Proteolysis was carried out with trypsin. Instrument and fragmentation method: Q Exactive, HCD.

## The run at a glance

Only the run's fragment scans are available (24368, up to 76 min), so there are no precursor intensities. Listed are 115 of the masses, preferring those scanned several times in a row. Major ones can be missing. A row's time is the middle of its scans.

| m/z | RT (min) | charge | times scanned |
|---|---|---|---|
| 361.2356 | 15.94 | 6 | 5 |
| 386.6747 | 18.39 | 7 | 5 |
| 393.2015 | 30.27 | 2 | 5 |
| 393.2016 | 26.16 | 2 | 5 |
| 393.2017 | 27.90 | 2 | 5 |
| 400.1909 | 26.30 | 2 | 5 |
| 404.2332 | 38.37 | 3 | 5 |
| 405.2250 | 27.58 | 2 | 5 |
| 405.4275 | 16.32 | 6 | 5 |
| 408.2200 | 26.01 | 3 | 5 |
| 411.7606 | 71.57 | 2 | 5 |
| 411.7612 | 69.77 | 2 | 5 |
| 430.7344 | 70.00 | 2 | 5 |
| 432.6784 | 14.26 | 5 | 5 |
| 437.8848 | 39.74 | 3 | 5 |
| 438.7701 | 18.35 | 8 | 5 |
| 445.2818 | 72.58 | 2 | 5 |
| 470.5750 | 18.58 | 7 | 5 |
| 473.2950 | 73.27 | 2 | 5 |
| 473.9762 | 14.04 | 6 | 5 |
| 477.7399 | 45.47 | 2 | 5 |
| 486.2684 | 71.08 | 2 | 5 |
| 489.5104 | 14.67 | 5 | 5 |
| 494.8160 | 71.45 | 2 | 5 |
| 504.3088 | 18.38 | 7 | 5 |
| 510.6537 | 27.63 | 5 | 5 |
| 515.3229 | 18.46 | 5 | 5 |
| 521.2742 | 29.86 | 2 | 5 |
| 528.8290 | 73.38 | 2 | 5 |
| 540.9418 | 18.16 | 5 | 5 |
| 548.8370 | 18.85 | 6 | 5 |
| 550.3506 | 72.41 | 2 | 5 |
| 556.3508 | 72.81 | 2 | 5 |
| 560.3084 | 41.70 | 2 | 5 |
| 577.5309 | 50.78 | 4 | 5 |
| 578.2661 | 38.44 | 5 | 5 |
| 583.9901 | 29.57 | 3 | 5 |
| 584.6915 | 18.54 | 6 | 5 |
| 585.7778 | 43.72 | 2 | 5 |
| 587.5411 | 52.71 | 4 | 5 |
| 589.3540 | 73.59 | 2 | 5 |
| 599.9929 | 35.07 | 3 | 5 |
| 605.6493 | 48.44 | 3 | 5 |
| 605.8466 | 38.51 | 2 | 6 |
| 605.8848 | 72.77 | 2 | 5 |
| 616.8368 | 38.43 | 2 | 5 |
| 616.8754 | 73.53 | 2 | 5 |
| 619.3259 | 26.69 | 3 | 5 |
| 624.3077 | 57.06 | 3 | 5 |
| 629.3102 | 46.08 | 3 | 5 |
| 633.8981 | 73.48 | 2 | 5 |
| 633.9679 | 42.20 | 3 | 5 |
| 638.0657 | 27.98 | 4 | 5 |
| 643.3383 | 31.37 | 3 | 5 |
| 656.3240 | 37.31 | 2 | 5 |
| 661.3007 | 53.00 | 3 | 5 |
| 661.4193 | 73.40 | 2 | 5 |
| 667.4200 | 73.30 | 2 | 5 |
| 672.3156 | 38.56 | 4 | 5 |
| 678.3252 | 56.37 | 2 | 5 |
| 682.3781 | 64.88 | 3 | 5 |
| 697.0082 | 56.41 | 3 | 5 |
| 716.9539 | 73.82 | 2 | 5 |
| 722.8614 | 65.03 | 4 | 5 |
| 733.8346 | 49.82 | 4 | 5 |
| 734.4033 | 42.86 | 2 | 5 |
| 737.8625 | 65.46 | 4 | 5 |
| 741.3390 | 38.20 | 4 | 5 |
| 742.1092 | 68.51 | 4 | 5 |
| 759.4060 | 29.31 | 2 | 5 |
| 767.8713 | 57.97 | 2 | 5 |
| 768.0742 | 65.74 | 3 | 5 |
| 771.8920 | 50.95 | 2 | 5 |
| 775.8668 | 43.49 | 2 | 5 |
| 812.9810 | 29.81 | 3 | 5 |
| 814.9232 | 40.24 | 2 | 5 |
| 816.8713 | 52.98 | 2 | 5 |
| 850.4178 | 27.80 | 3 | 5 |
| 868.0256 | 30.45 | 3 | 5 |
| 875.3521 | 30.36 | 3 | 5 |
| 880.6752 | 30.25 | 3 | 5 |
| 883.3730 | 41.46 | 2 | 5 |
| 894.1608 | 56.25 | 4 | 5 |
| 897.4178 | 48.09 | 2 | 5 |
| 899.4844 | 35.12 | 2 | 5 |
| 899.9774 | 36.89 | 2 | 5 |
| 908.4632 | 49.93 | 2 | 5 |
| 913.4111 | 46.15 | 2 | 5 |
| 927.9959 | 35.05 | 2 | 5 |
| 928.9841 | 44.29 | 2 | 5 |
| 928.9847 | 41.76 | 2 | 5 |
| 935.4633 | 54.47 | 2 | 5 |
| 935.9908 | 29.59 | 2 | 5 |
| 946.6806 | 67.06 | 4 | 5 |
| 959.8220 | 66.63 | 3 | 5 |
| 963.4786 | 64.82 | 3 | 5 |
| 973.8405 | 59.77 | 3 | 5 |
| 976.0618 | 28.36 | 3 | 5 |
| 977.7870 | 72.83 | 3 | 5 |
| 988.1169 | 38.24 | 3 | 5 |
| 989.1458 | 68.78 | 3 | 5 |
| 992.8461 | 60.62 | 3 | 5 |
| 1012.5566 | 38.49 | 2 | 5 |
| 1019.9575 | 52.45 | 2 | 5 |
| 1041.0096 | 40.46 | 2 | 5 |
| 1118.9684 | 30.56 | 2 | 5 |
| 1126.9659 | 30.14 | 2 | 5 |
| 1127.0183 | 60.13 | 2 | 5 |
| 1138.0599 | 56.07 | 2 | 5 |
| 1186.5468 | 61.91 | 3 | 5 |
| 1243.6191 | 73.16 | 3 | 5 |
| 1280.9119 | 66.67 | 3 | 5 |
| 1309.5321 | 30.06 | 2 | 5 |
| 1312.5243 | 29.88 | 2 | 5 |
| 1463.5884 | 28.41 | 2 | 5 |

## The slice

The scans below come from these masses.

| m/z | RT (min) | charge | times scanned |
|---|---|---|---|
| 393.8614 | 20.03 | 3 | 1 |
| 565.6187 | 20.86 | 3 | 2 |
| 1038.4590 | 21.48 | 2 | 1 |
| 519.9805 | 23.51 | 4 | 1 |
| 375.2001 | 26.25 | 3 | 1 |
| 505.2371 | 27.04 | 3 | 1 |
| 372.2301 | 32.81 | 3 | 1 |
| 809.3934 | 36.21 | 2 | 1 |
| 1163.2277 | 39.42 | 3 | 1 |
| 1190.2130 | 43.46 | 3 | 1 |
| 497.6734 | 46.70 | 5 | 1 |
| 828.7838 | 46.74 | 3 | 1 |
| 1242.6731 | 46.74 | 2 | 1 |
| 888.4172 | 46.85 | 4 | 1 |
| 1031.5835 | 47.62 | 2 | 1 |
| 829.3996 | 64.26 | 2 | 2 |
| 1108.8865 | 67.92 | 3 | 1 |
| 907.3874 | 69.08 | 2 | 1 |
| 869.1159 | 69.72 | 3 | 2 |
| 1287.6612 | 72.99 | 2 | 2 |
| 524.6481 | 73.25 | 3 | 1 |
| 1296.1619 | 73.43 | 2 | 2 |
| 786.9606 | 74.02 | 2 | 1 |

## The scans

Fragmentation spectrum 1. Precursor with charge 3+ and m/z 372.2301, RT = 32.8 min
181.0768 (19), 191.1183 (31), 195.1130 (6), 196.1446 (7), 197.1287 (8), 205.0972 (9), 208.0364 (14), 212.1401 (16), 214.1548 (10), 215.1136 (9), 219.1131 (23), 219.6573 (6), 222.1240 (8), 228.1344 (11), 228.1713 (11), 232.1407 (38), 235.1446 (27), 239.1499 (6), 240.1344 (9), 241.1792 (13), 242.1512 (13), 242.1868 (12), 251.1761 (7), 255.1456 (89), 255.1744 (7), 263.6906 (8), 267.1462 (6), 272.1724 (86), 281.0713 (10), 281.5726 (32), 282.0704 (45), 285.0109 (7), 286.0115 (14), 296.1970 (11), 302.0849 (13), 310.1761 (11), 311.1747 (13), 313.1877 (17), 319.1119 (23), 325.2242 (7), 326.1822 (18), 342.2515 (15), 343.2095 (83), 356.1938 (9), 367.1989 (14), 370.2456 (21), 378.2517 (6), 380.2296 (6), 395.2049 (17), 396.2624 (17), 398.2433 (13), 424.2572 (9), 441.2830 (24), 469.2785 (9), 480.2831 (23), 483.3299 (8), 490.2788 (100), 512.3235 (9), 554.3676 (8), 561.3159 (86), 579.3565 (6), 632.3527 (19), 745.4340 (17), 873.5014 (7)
Assignment: IKQLAAFAPR
Posterior probability: 99%
What each peak is:
272.1724	y2
343.2095	y3
490.2788	y4
561.3159	y5
632.3527	y6
745.4340	y7
873.5014	y8
242.1868	b2
370.2456	b3
483.3299	b4
554.3676	b5
255.1456	y2-NH3
326.1822	y3-NH3
342.2515	a3
191.1183	internal AF-CO
214.1548	internal QL-CO
219.1131	internal AF
242.1512	internal QL
313.1877	internal QLA
441.2830	internal KQLA

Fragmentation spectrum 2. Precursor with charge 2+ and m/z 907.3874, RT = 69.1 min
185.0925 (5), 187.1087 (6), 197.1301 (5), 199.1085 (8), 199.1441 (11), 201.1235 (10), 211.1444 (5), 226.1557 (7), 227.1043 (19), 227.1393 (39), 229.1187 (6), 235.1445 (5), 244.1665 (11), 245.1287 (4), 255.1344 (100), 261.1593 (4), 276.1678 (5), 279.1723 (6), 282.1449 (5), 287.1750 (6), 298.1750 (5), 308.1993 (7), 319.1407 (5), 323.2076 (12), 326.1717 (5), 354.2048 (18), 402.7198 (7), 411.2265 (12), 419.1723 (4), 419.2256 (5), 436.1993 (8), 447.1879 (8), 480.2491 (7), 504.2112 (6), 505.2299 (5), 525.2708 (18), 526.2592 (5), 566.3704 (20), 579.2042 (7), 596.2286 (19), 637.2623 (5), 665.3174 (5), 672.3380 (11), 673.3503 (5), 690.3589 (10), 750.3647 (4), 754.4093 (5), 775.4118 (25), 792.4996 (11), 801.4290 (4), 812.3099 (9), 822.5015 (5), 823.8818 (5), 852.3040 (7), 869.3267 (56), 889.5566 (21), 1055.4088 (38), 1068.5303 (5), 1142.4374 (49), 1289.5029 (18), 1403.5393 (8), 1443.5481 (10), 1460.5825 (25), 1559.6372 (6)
Assignment: [+26.0157]-LDVGNFSWGSEC[+57.0215]C[+57.0215]TR
Posterior probability: 90%
What each peak is:
276.1678	y2
436.1993	y3
596.2286	y4
812.3099	y6
869.3267	y7
1055.4088	y8
1142.4374	y9
1289.5029	y10
1403.5393	y11
1460.5825	y12
1559.6372	y13
255.1344	b2
354.2048	b3
411.2265	b4
525.2708	b5
672.3380	b6
419.1723	y3-NH3
579.2042	y4-NH3
852.3040	y7-NH3
1443.5481	y12-NH3
227.1393	a2
319.1407	internal GNF

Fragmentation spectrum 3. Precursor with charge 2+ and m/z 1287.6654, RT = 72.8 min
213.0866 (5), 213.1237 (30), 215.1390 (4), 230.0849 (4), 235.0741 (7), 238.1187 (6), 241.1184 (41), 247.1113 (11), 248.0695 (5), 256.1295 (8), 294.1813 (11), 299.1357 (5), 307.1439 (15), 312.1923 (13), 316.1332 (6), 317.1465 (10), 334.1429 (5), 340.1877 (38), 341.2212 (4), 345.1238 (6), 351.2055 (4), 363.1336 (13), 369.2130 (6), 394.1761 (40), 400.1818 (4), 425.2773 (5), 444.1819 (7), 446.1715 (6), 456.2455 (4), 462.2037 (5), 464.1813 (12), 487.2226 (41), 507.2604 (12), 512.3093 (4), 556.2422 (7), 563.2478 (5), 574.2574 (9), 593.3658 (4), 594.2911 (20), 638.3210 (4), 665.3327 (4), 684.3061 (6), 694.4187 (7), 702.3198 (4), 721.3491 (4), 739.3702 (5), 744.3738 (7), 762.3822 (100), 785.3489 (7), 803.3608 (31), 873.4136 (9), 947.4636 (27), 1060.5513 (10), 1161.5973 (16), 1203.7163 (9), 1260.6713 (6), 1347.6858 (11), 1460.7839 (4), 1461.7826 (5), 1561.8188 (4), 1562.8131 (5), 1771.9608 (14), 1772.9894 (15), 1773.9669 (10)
Assignment: no reliable match

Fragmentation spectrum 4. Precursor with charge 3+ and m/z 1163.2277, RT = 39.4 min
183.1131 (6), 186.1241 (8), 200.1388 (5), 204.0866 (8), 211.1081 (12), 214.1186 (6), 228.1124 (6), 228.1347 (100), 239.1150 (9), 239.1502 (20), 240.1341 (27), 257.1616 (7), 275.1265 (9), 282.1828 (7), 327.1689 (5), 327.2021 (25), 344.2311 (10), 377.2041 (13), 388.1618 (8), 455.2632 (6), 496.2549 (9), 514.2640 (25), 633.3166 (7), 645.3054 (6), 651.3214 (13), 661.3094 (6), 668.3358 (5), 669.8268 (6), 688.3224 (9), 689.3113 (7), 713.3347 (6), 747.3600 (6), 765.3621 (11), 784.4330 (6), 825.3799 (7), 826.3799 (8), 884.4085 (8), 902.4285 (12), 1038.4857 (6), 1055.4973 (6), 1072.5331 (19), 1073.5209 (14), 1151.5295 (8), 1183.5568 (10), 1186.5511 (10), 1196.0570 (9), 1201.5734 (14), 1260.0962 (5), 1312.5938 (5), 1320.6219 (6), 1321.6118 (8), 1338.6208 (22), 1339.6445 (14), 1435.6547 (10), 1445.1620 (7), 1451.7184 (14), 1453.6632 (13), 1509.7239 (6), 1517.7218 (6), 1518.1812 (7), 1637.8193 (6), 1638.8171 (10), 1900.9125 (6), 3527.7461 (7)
Assignment: LNVQKSNWEAGNTFTC[+57.0215]SVLHEGLHNHHTEK
Posterior probability: 90%
What each peak is:
377.2041	y3
514.2640	y4
651.3214	y5
765.3621	y6
902.4285	y7
1072.5331	y9
1201.5734	y10
1338.6208	y11
669.8268	y11++
1451.7184	y12
1637.8193	y14
228.1347	b2
327.2021	b3
455.2632	b4
784.4330	b7
496.2549	y4-H2O
633.3166	y5-H2O
747.3600	y6-H2O
884.4085	y7-H2O
1055.4973	y9-NH3
1183.5568	y10-H2O
1320.6219	y11-H2O
1321.6118	y11-NH3
661.3094	y11-NH3++
1186.5511	y21-NH3++
211.1081	b2-NH3
200.1388	a2
186.1241	internal NV-CO
214.1186	internal NV
239.1150	internal HT
257.1616	internal QK
275.1265	internal HH
388.1618	internal SNW
1638.8171	y14 isotope

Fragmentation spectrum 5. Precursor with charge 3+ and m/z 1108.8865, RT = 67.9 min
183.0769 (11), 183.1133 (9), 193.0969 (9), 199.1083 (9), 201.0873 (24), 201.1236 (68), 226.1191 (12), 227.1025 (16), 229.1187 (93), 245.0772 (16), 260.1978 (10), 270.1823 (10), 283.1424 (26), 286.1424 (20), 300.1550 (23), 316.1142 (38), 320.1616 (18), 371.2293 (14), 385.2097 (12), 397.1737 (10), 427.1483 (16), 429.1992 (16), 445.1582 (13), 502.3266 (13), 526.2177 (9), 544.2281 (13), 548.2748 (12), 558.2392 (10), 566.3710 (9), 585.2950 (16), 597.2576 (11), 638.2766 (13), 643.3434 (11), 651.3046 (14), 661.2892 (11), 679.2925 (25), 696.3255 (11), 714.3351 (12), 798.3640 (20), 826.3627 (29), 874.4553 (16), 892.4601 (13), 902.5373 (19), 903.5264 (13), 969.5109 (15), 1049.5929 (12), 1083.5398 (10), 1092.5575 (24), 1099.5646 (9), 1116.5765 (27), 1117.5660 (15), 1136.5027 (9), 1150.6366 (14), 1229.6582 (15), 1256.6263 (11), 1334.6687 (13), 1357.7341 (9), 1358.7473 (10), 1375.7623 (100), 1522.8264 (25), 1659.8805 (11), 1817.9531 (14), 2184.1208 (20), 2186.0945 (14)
Assignment: VEAEDLGVYYC[+57.0215]VQGT[-18.0106]HFPLTFGAGTKLELK
Posterior probability: 15%
Lower-ranked matches: VEAEDLGVYYC[+57.0215]VQGTHFPLT[-18.0106]FGAGTKLELK (10%); VEAEDLGVYYC[+57.0215]VQGTHFPLTFGAGT[-18.0106]KLELK (10%); anything else (65%)
The site of the modification is ambiguous.
What each peak is, assuming the first:
260.1978	y2
502.3266	y4
1256.6263	y22++
1334.6687	y24++
229.1187	b2
300.1550	b3
429.1992	b4
544.2281	b5
714.3351	b7
371.2293	y3-H2O
526.2177	b5-H2O
696.3255	b7-H2O
201.1236	a2
270.1823	internal LGV
286.1424	internal DLG
316.1142	internal AED
320.1616	internal GVY
385.2097	internal DLGV
445.1582	internal EAED

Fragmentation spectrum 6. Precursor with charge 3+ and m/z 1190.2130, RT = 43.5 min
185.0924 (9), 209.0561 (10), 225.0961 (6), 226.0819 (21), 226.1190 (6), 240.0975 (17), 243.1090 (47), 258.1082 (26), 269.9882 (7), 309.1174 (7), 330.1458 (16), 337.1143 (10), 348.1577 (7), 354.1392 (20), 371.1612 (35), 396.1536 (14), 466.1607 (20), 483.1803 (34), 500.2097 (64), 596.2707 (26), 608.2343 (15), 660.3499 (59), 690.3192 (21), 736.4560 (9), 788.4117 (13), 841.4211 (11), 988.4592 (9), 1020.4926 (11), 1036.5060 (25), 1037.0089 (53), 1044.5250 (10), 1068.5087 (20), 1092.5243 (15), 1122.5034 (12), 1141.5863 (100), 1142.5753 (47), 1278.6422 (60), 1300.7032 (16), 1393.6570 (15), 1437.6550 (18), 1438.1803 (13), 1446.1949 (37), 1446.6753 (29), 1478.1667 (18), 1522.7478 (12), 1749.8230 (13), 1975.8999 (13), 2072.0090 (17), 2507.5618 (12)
Assignment: NQQEIPSYLN[+0.9840]DEPPEGSM[+15.9949]KDHPQQQPGMLSR isolated at M+1
Posterior probability: 90%
What each peak is:
660.3499	y6
788.4117	y7
1044.5250	y9
1141.5863	y10
1278.6422	y11
1393.6570	y12
1068.5087	y19++
1478.1667	y26++
243.1090	b2
371.1612	b3
500.2097	b4
2072.0090	y19-CH4SO
1036.5060	y19-CH4SO++
225.0961	b2-H2O
226.0819	b2-NH3
354.1392	b3-NH3
483.1803	b4-NH3
596.2707	b5-NH3
185.0924	internal PS
226.1190	internal PQ
240.0975	internal QE-H2O
258.1082	internal QE
330.1458	internal PSY-H2O
348.1577	internal PSY
1037.0089	y19-CH4SO++ isotope

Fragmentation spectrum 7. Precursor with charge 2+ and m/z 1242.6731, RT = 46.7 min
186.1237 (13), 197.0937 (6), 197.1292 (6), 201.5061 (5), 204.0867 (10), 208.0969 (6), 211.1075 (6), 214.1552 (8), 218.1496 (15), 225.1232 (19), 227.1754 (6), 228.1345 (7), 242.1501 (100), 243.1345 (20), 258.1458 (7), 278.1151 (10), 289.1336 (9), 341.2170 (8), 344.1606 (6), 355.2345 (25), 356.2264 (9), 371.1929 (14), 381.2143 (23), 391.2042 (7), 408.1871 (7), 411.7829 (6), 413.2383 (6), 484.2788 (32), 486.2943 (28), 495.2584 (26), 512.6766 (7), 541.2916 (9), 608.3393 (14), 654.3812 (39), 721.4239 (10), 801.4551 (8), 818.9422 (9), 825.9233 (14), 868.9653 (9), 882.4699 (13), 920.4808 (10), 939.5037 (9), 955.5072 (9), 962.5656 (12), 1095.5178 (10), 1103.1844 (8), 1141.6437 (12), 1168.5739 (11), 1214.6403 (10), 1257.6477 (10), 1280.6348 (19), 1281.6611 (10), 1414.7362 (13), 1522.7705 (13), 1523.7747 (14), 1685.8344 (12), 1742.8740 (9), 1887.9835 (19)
Assignment: LQIELGKC[+57.0215]KAEHDQLLLNYAK
Posterior probability: 99%
What each peak is:
218.1496	y2
381.2143	y3
495.2584	y4
608.3393	y5
721.4239	y6
962.5656	y8
1214.6403	y10
1414.7362	y12
1887.9835	y16
242.1501	b2
355.2345	b3
484.2788	b4
654.3812	b6
1141.6437	b10
1522.7705	b13
825.9233	b14++
882.4699	b15++
1685.8344	y14-NH3
225.1232	b2-NH3
214.1552	a2
186.1237	internal GK
227.1754	internal LL
228.1345	internal LN
243.1345	internal IE
278.1151	internal NY
289.1336	internal KC[+57.0215]
341.2170	internal LLN
371.1929	internal QIE
413.2383	internal IELG
1523.7747	b13 isotope

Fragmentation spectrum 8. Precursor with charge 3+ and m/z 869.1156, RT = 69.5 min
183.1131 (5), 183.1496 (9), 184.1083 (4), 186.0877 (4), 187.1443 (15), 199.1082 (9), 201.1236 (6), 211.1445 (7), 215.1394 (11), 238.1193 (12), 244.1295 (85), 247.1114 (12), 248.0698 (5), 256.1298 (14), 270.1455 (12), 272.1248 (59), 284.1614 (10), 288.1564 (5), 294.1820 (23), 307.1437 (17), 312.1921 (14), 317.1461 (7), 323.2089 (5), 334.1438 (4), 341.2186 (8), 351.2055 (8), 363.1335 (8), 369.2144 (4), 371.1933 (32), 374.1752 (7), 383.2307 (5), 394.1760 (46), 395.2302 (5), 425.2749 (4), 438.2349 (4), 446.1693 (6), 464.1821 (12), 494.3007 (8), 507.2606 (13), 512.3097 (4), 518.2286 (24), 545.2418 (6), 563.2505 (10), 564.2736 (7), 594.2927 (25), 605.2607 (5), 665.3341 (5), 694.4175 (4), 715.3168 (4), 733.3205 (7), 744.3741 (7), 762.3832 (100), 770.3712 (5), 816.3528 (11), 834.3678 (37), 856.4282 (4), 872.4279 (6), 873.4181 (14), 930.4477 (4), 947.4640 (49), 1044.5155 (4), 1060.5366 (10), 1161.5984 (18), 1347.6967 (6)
Assignment: [+57.0215]-QGFQNTTIEQIASQAGVSPPTVFK
Posterior probability: 40%
Lower-ranked matches: anything else (60%)
What each peak is:
294.1820	y2
494.3007	y4
186.0877	b1
518.2286	b4
733.3205	b6
834.3678	b7
947.4640	b8
715.3168	b6-H2O
816.3528	b7-H2O
930.4477	b8-NH3

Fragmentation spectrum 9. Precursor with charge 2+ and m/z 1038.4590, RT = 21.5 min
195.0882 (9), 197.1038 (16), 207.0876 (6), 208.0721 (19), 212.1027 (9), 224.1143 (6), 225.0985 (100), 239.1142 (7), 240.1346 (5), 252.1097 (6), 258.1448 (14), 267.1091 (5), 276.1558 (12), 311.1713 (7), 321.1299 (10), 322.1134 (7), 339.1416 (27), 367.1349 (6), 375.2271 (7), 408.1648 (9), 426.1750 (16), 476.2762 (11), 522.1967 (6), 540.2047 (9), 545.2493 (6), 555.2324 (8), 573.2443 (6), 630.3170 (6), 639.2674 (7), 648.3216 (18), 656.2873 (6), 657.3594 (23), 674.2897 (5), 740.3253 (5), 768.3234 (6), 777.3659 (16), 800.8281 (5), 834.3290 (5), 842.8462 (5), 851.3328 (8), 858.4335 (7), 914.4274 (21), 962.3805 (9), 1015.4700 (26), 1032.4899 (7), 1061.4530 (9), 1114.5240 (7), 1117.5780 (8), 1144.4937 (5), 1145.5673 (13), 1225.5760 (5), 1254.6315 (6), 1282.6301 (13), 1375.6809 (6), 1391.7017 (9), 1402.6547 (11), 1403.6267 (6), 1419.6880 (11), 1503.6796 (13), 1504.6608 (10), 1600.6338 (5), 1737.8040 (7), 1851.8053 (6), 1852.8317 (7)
Assignment: SHNSFTC[+57.0215]QVTHEGDTVEK
Posterior probability: 99%
What each peak is:
276.1558	y2
375.2271	y3
476.2762	y4
648.3216	y6
777.3659	y7
914.4274	y8
1015.4700	y9
1503.6796	y13
1851.8053	y16
225.0985	b2
339.1416	b3
426.1750	b4
573.2443	b5
674.2897	b6
834.3290	b7
962.3805	b8
1061.4530	b9
1600.6338	b14
800.8281	b14++
258.1448	y2-H2O
630.3170	y6-H2O
1225.5760	y11-NH3
207.0876	b2-H2O
321.1299	b3-H2O
322.1134	b3-NH3
408.1648	b4-H2O
555.2324	b5-H2O
656.2873	b6-H2O
1144.4937	b10-H2O
842.8462	b15-NH3++
197.1038	a2
545.2493	a5
224.1143	internal HN-CO
239.1142	internal TH
252.1097	internal HN
267.1091	internal HE
Probably mixed in: RDQNFAGATAIHHPNVAEK (2+, m/z 1038.52): y6 657.3594, b10 1032.4899, b11 1145.5673, b12 1282.6301, b13 1419.6880

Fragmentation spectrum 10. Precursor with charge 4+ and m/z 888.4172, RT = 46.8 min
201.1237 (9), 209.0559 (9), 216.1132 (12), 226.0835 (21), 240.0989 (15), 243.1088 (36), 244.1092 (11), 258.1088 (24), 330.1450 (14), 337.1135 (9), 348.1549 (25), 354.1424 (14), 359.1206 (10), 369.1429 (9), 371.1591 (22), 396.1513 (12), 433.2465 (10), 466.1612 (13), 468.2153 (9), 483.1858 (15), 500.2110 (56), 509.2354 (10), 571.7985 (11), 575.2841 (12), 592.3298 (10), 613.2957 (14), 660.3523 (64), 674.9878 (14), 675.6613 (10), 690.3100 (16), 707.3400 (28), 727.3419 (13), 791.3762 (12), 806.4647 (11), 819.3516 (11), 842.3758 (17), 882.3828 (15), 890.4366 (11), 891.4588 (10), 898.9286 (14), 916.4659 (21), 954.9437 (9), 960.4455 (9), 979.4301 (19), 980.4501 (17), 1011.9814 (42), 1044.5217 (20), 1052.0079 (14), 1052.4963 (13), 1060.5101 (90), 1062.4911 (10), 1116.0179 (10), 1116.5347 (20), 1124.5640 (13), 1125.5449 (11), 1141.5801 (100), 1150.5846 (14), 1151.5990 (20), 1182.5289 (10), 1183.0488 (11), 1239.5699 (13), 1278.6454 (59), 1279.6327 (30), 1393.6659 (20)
Assignment: NQQEIPSYLNDEPPEGSMKDHPQQQPGMLSR
Posterior probability: 99%
What each peak is:
660.3523	y6
916.4659	y8
1044.5217	y9
1141.5801	y10
1278.6454	y11
1393.6659	y12
898.9286	y16++
1011.9814	y18++
674.9878	y18+++
1060.5101	y19++
707.3400	y19+++
1182.5289	y21++
1239.5699	y22++
243.1088	b2
500.2110	b4
613.2957	b5
960.4455	b8
1124.5640	y10-NH3
954.9437	y17-NH3++
1116.0179	y20-H2O++
226.0835	b2-NH3
354.1424	b3-NH3
483.1858	b4-NH3
201.1237	internal LS
240.0989	internal QE-H2O
258.1088	internal QE
330.1450	internal PSY-H2O
348.1549	internal PSY
359.1206	internal NDE
371.1591	internal PEGS
575.2841	internal PSYLN
690.3100	internal PSYLND

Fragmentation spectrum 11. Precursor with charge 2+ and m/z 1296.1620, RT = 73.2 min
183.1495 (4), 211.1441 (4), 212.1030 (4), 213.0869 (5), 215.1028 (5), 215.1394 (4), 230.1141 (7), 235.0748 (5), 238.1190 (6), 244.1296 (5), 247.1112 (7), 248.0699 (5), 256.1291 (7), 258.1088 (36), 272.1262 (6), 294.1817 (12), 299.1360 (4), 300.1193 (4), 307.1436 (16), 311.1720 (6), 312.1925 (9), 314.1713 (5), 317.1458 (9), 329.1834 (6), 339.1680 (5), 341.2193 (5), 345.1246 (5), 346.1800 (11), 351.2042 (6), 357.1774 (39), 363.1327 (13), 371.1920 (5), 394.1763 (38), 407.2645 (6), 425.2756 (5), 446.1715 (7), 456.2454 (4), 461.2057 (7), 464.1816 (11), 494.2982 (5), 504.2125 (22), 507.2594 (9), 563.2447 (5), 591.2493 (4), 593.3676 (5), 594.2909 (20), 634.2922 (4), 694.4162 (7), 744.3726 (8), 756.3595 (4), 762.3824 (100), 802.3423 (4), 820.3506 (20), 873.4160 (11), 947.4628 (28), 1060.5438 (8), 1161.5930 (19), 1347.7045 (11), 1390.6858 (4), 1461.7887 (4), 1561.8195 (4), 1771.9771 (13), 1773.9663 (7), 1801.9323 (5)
Assignment: [+43.0058]-QGFQNTTIEQIASQAGVSPPTVFK
Posterior probability: 20%
Lower-ranked matches: ASPPGPSPAVTTGPRTLSGVSWPSER (5%); anything else (75%)
Different peptides fit this precursor.
What each peak is, assuming the first:
294.1817	y2
494.2982	y4
1771.9771	y17
504.2125	b4
820.3506	b7
802.3423	b7-H2O

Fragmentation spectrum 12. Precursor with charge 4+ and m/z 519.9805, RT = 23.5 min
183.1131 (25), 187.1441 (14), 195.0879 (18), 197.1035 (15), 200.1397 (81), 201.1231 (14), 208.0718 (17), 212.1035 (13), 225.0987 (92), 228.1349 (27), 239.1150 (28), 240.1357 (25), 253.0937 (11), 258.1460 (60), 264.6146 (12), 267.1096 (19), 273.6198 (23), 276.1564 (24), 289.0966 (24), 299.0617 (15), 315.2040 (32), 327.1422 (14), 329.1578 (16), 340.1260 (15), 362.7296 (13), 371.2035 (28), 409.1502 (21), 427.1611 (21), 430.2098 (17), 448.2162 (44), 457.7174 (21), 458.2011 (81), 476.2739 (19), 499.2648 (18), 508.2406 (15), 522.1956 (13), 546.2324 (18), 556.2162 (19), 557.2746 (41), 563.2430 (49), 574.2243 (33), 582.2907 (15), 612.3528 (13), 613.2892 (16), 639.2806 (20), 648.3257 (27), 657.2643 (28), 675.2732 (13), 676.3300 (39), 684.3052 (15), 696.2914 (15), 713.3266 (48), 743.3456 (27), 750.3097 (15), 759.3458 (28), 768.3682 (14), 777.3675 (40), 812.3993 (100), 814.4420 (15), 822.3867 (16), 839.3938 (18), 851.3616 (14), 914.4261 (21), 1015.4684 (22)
Against scan 9, the neutral mass is about 0.99 Da heavier. Shared peaks include scan 9's b2, y2, y4, y6, y7, y8 and y9. Moved by the same mass: scan 9's b3 to 340.1260, b4 to 427.1611, b5 to 574.2243, b6 to 675.2732.
Assignment: SHN[+0.9840]SFTC[+57.0215]QVTHEGDTVEK
Posterior probability: 99%
What each peak is:
276.1564	y2
476.2739	y4
648.3257	y6
777.3675	y7
914.4261	y8
457.7174	y8++
1015.4684	y9
508.2406	y9++
225.0987	b2
340.1260	b3
427.1611	b4
574.2243	b5
675.2732	b6
258.1460	y2-H2O
759.3458	y7-H2O
613.2892	y11-NH3++
743.3456	y13-H2O++
409.1502	b4-H2O
556.2162	b5-H2O
657.2643	b6-H2O
197.1035	a2
546.2324	a5

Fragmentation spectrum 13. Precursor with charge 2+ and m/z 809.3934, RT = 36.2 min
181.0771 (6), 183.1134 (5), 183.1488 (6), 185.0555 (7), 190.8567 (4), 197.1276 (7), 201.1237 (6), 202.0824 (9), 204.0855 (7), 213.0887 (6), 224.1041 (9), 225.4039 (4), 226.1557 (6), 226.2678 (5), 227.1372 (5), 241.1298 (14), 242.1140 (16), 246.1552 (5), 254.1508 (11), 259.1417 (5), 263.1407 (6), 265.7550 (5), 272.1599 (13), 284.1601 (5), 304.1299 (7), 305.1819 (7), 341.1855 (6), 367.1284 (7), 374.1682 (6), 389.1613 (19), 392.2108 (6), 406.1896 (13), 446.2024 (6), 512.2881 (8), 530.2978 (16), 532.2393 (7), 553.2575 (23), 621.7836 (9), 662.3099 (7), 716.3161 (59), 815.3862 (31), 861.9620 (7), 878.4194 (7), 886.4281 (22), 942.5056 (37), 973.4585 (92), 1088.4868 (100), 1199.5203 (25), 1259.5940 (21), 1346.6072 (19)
Assignment: SLISEDSAVYFC[+57.0215]AR
Posterior probability: 90%
What each peak is:
246.1552	y2
406.1896	y3
553.2575	y4
716.3161	y5
815.3862	y6
886.4281	y7
973.4585	y8
1088.4868	y9
201.1237	b2
389.1613	y3-NH3
1199.5203	y10-H2O
183.1134	b2-H2O
263.1407	internal VY

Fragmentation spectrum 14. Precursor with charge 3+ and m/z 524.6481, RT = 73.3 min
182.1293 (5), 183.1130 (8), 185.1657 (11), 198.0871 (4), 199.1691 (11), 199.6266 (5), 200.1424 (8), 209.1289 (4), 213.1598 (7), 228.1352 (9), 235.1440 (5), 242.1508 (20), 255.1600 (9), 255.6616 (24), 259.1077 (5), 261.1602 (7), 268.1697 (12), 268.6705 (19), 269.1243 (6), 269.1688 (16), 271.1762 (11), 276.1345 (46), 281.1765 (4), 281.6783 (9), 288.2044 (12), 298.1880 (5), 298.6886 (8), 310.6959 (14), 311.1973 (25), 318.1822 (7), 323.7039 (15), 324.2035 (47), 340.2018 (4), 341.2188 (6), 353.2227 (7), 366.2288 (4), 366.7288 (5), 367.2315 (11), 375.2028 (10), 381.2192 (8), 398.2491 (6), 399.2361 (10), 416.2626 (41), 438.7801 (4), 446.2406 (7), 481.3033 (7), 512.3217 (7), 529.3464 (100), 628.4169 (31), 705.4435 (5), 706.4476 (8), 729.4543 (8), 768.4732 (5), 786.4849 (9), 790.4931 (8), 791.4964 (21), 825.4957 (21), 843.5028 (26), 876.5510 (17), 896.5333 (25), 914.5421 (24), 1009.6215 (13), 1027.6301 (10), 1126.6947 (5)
Assignment: GLFQVLAGGTVLQLR
Posterior probability: 99%
What each peak is:
288.2044	y2
416.2626	y3
529.3464	y4
628.4169	y5
786.4849	y7
843.5028	y8
914.5421	y9
1027.6301	y10
1126.6947	y11
318.1822	b3
446.2406	b4
271.1762	y2-NH3
398.2491	y3-H2O
399.2361	y3-NH3
512.3217	y4-NH3
768.4732	y7-H2O
825.4957	y8-H2O
896.5333	y9-H2O
1009.6215	y10-H2O
185.1657	internal VL-CO
213.1598	internal VL
228.1352	internal QV
242.1508	internal LQ
261.1602	internal LF
276.1345	internal FQ
341.2188	internal QVL
375.2028	internal FQV

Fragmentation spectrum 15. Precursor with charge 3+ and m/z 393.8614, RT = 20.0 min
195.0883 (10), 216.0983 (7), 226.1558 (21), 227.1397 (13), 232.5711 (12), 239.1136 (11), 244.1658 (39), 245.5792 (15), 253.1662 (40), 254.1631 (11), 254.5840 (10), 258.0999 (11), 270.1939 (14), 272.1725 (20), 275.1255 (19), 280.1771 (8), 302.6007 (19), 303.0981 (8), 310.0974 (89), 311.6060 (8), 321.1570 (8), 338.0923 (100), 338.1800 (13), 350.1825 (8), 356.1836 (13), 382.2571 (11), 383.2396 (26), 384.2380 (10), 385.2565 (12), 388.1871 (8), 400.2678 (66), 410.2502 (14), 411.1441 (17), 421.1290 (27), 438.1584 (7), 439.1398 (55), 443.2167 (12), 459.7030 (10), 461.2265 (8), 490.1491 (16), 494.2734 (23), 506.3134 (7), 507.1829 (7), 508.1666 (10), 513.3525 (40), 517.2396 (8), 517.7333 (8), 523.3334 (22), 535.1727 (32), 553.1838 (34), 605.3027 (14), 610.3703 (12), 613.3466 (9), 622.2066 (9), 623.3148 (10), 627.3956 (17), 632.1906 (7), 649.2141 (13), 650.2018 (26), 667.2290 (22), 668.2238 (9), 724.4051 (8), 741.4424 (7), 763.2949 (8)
Assignment: unidentified

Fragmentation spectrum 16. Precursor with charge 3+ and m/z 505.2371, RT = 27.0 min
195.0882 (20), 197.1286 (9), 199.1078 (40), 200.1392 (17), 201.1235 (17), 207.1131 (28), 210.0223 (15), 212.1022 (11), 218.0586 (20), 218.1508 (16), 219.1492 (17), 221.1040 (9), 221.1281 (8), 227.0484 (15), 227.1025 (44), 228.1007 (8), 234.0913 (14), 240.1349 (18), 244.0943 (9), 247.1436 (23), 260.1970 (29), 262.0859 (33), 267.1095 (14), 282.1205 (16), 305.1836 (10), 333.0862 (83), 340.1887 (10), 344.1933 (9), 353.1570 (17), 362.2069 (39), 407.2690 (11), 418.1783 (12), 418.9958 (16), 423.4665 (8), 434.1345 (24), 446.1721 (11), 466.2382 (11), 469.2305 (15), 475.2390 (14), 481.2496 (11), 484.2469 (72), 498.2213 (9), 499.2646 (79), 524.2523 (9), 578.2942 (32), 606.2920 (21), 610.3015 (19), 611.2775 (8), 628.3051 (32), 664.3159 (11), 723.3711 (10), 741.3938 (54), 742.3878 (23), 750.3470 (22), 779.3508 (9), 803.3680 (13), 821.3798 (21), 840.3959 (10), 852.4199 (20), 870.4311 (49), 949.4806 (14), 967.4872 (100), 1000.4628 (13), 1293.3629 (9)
Assignment: TC[+57.0215]GDIPELEHGSAK
Posterior probability: 99%
What each peak is:
218.1508	y2
305.1836	y3
362.2069	y4
499.2646	y5
628.3051	y6
741.3938	y7
870.4311	y8
967.4872	y9
484.2469	y9++
262.0859	b2
434.1345	b4
200.1392	y2-H2O
201.1235	y2-NH3
344.1933	y4-H2O
481.2496	y5-H2O
610.3015	y6-H2O
611.2775	y6-NH3
723.3711	y7-H2O
852.4199	y8-H2O
949.4806	y9-H2O
475.2390	y9-H2O++
234.0913	a2
195.0882	internal HG
199.1078	internal PE-CO
218.0586	internal C[+57.0215]G
227.1025	internal PE
267.1095	internal EH
282.1205	internal HGS
333.0862	internal C[+57.0215]GD
340.1887	internal IPE
353.1570	internal HGSA
446.1721	internal C[+57.0215]GDI
469.2305	internal PELE
606.2920	internal PELEH

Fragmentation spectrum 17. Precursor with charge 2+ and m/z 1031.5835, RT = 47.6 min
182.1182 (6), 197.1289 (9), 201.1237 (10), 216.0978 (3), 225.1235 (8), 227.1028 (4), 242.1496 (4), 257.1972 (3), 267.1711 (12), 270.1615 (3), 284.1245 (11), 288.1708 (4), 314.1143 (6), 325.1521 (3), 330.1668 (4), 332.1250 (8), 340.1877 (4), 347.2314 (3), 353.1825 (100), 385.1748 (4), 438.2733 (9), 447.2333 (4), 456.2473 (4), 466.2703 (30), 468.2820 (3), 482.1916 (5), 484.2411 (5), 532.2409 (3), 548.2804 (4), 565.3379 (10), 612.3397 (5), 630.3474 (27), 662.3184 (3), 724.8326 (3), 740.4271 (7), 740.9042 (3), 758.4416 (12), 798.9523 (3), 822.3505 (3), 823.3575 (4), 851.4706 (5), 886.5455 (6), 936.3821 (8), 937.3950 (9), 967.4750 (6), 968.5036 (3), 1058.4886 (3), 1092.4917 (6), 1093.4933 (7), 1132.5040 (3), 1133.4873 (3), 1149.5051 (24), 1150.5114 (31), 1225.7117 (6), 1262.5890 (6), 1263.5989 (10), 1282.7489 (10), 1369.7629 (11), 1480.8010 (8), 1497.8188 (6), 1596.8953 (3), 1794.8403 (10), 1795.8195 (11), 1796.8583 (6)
Assignment: [-17.0265]-QIQLVQSGPELKKPGETVK
Posterior probability: 99%
What each peak is:
347.2314	y3
630.3474	y6
758.4416	y7
886.5455	y8
1225.7117	y11
1282.7489	y12
1369.7629	y13
1497.8188	y14
1596.8953	y15
798.9523	y15++
225.1235	b2
353.1825	b3
466.2703	b4
565.3379	b5
612.3397	y6-H2O
740.4271	y7-H2O
1480.8010	y14-NH3
740.9042	y14-NH3++
197.1289	a2
438.2733	a4
201.1237	internal TV
216.0978	internal QS
227.1028	internal PE
242.1496	internal IQ
257.1972	internal KK
284.1245	internal GPE
330.1668	internal ETV
340.1877	internal PEL
385.1748	internal PGET
468.2820	internal PELK
484.2411	internal PGETV

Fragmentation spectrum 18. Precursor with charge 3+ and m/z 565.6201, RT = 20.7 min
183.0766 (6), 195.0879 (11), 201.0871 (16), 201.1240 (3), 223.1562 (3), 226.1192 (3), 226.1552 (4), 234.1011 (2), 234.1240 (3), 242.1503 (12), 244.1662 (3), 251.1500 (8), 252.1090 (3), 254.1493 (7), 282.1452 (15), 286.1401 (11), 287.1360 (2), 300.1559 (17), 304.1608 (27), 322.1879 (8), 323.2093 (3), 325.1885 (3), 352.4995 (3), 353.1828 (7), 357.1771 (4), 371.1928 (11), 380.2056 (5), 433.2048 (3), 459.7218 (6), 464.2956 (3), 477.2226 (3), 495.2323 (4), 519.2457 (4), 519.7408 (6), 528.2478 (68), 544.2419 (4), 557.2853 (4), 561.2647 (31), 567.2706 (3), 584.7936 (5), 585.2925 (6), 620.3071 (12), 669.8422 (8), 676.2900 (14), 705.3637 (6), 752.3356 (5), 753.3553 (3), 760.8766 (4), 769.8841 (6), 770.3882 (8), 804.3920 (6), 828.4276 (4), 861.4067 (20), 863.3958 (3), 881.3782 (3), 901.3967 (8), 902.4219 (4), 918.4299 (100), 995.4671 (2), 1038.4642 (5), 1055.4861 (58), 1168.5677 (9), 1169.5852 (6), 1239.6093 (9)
Assignment: GVEAVAIHGGKDQEER
Posterior probability: 99%
What each peak is:
304.1608	y2
433.2048	y3
561.2647	y4
676.2900	y5
804.3920	y6
861.4067	y7
918.4299	y8
459.7218	y8++
1055.4861	y9
528.2478	y9++
1168.5677	y10
584.7936	y10++
1239.6093	y11
620.3071	y11++
669.8422	y12++
705.3637	y13++
769.8841	y14++
286.1401	b3
357.1771	b4
760.8766	b15++
287.1360	y2-NH3
544.2419	y4-NH3
901.3967	y8-NH3
1038.4642	y9-NH3
519.2457	y9-H2O++
519.7408	y9-NH3++
183.0766	internal EA-H2O
195.0879	internal HG
201.0871	internal EA
223.1562	internal IH-CO
242.1503	internal AVA
251.1500	internal IH
252.1090	internal HGG
282.1452	internal VEA-H2O
300.1559	internal VEA
322.1879	internal AIH
371.1928	internal EAVA
380.2056	internal HGGK
585.2925	y10++ isotope
770.3882	y14++ isotope

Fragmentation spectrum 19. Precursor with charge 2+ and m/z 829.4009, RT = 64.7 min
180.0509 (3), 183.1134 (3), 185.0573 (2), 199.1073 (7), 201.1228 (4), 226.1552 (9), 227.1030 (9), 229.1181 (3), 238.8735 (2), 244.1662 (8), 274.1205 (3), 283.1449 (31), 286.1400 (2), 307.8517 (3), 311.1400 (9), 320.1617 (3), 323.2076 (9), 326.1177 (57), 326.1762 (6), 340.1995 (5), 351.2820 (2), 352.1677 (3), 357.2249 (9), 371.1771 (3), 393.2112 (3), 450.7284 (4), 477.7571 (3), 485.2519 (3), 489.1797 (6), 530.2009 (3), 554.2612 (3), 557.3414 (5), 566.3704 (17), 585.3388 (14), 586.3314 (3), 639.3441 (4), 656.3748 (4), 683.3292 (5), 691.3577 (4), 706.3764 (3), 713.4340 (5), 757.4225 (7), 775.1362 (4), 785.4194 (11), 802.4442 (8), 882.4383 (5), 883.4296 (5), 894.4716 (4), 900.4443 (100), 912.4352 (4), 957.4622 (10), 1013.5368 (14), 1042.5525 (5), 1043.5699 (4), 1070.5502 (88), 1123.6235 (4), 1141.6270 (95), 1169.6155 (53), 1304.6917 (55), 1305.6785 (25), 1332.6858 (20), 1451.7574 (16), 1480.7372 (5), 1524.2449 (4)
Assignment: ISRVEAEDLGVYFC[+57.0215]
Posterior probability: 99%
What each peak is:
326.1177	y2
489.1797	y3
201.1228	b2
357.2249	b3
585.3388	b5
656.3748	b6
785.4194	b7
393.2112	b7++
900.4443	b8
450.7284	b8++
1013.5368	b9
1070.5502	b10
1169.6155	b11
1332.6858	b12
183.1134	b2-H2O
340.1995	b3-NH3
639.3441	b6-NH3
882.4383	b8-H2O
883.4296	b8-NH3
557.3414	a5
757.4225	a7
1042.5525	a10
1141.6270	a11
1304.6917	a12
229.1181	internal VE
283.1449	internal YF-CO
286.1400	internal DLG
311.1400	internal YF
320.1617	internal GVY

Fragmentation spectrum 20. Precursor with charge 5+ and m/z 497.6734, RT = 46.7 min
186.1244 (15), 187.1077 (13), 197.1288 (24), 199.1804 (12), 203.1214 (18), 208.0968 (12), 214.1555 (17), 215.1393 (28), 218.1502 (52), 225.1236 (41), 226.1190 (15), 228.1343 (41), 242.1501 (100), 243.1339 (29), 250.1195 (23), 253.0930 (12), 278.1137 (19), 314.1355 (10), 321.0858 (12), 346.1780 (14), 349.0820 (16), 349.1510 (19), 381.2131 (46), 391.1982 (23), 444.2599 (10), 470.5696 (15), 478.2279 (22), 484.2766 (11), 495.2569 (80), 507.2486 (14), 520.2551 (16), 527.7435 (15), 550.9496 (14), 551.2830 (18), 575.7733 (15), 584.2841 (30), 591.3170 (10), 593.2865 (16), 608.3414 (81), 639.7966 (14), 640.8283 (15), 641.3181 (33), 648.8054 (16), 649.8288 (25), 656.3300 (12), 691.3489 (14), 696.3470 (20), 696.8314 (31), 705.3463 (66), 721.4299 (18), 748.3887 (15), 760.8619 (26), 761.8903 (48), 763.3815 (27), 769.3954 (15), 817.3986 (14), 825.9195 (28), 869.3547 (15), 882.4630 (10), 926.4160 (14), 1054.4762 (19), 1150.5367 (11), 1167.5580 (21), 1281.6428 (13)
Same neutral mass as scan 7, in a different charge state and at about the same time. Shared peaks include that scan's b4, b14++, b15++, y2, y3, y4, y5 and y6.
Assignment: LQIELGKC[+57.0215]KAEHDQLLLNYAK
Posterior probability: 90%
What each peak is:
218.1502	y2
381.2131	y3
495.2569	y4
608.3414	y5
721.4299	y6
242.1501	b2
484.2766	b4
761.8903	b13++
825.9195	b14++
550.9496	b14+++
882.4630	b15++
478.2279	y4-NH3
591.3170	y5-NH3
225.1236	b2-NH3
817.3986	b14-NH3++
214.1555	a2
349.1510	internal NYA
391.1982	internal LNY
551.2830	b14+++ isotope

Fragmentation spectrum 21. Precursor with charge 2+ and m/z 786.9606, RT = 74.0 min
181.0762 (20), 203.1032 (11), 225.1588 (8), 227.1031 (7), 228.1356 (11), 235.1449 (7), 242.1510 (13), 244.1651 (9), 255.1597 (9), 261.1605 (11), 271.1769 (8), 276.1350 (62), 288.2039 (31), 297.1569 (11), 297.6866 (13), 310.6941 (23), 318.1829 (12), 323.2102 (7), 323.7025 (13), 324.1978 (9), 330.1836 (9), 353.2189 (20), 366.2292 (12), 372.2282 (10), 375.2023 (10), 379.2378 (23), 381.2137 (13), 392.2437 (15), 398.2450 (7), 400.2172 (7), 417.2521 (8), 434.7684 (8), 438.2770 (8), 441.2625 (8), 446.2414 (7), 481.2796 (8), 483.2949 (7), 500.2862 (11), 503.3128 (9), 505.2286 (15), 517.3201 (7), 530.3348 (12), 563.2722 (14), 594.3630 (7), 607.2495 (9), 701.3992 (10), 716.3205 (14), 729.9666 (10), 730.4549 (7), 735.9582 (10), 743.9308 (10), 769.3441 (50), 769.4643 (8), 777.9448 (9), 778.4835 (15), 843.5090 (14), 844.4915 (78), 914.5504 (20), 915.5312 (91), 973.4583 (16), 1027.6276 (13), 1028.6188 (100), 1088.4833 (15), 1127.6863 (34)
Against scan 14, the neutral mass is about 0.98 Da heavier. Recurring here: that scan's b3, b4 and y2. Shifted by that mass: scan 14's y3 to 417.2521, y4 to 530.3348, y8 to 844.4915, y9 to 915.5312, y10 to 1028.6188.
Assignment: GLFQVLAGGTVLQ[+0.9840]LR
Posterior probability: 99%
What each peak is:
288.2039	y2
417.2521	y3
530.3348	y4
730.4549	y6
844.4915	y8
915.5312	y9
1028.6188	y10
1127.6863	y11
318.1829	b3
446.2414	b4
271.1769	y2-NH3
400.2172	y3-NH3
769.4643	y7-H2O
777.9448	parent-H2O++
242.1510	internal LAG
375.2023	internal FQV

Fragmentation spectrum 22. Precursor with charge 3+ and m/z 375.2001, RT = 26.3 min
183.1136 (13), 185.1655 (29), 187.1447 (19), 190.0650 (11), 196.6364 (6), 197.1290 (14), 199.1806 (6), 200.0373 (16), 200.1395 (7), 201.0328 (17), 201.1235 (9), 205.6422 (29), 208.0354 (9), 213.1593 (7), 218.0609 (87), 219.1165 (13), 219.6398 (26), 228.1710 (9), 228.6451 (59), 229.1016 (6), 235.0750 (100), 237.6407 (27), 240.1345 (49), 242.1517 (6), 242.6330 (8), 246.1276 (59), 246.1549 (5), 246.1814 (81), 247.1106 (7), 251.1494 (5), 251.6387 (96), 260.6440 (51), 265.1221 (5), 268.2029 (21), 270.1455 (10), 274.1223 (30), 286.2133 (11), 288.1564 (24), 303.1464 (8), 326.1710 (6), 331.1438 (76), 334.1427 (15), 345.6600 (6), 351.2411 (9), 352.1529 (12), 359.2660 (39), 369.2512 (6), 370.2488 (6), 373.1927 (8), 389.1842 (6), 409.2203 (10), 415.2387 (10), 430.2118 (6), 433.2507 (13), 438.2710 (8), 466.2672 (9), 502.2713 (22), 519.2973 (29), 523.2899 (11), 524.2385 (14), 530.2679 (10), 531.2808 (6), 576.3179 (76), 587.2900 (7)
Assignment: SM[+15.9949]VTLGC[+57.0215]LVK
Posterior probability: 99%
What each peak is:
246.1814	y2
359.2660	y3
519.2973	y4
576.3179	y5
235.0750	b2
334.1427	b3
228.1710	y2-H2O
502.2713	y4-NH3
251.6387	y4-NH3++
270.1455	b3-CH4SO
530.2679	b5-H2O
587.2900	b6-H2O
331.1438	internal LGC[+57.0215]
373.1927	internal C[+57.0215]LV
430.2118	internal GC[+57.0215]LV

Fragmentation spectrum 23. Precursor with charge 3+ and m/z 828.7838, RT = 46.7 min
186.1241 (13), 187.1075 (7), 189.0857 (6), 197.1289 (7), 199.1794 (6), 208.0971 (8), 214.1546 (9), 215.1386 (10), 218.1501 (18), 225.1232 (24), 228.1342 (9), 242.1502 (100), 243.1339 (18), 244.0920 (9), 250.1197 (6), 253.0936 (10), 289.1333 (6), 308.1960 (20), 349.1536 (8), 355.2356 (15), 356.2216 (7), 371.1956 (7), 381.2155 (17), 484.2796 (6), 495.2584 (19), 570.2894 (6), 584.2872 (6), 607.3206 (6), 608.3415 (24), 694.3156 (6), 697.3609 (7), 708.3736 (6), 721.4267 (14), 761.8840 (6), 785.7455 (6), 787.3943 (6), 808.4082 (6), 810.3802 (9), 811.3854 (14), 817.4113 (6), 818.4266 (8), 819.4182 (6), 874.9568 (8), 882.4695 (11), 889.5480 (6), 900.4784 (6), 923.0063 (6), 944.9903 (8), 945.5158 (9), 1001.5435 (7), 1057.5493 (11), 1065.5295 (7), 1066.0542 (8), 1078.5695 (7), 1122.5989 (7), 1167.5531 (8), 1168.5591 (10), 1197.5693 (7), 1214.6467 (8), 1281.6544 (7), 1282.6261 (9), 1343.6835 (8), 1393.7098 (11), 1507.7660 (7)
Same neutral mass as scan 20, in a different charge state and at about the same time. The peaks in common include scan 20's b4, b13++, b15++, y2, y3, y4, y5 and y6.
Assignment: LQIELGKC[+57.0215]KAEHDQLLLNYAK
Posterior probability: 99%
What each peak is:
218.1501	y2
381.2155	y3
495.2584	y4
608.3415	y5
721.4267	y6
1214.6467	y10
1343.6835	y11
242.1502	b2
355.2356	b3
484.2796	b4
761.8840	b13++
882.4695	b15++
225.1232	b2-NH3
817.4113	b14-NH3++
214.1546	a2
186.1241	internal GK
215.1386	internal IE-CO
228.1342	internal LN
243.1339	internal IE
244.0920	internal DQ
253.0936	internal HD
289.1333	internal KC[+57.0215]
349.1536	internal NYA
356.2216	internal IEL
371.1956	internal QIE

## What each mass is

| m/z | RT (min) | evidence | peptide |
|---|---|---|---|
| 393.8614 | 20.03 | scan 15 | unassigned |
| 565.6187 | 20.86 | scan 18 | GVEAVAIHGGKDQEER |
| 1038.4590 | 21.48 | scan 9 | SHNSFTC[+57.0215]QVTHEGDTVEK |
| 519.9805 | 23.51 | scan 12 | SHN[+0.9840]SFTC[+57.0215]QVTHEGDTVEK |
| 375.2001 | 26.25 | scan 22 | SM[+15.9949]VTLGC[+57.0215]LVK |
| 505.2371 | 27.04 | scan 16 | TC[+57.0215]GDIPELEHGSAK |
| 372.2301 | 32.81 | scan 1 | IKQLAAFAPR |
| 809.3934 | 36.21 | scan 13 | SLISEDSAVYFC[+57.0215]AR |
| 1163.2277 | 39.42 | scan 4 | LNVQKSNWEAGNTFTC[+57.0215]SVLHEGLHNHHTEK |
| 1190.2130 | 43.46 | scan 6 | NQQEIPSYLN[+0.9840]DEPPEGSM[+15.9949]KDHPQQQPGMLSR isolated at M+1 |
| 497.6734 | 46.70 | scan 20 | LQIELGKC[+57.0215]KAEHDQLLLNYAK |
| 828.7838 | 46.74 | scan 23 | LQIELGKC[+57.0215]KAEHDQLLLNYAK |
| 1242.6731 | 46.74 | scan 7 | LQIELGKC[+57.0215]KAEHDQLLLNYAK |
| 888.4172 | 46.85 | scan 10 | NQQEIPSYLNDEPPEGSMKDHPQQQPGMLSR |
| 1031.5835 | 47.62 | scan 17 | [-17.0265]-QIQLVQSGPELKKPGETVK |
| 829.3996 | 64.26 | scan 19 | ISRVEAEDLGVYFC[+57.0215] |
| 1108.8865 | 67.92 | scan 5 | VEAEDLGVYYC[+57.0215]VQGT[-18.0106]HFPLTFGAGTKLELK (only a guess) |
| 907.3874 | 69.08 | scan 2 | [+26.0157]-LDVGNFSWGSEC[+57.0215]C[+57.0215]TR |
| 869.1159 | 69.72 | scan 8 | [+57.0215]-QGFQNTTIEQIASQAGVSPPTVFK (only a guess) |
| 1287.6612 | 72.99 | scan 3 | unassigned |
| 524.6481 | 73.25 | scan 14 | GLFQVLAGGTVLQLR |
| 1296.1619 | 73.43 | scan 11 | [+43.0058]-QGFQNTTIEQIASQAGVSPPTVFK (only a guess) |
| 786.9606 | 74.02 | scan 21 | GLFQVLAGGTVLQ[+0.9840]LR |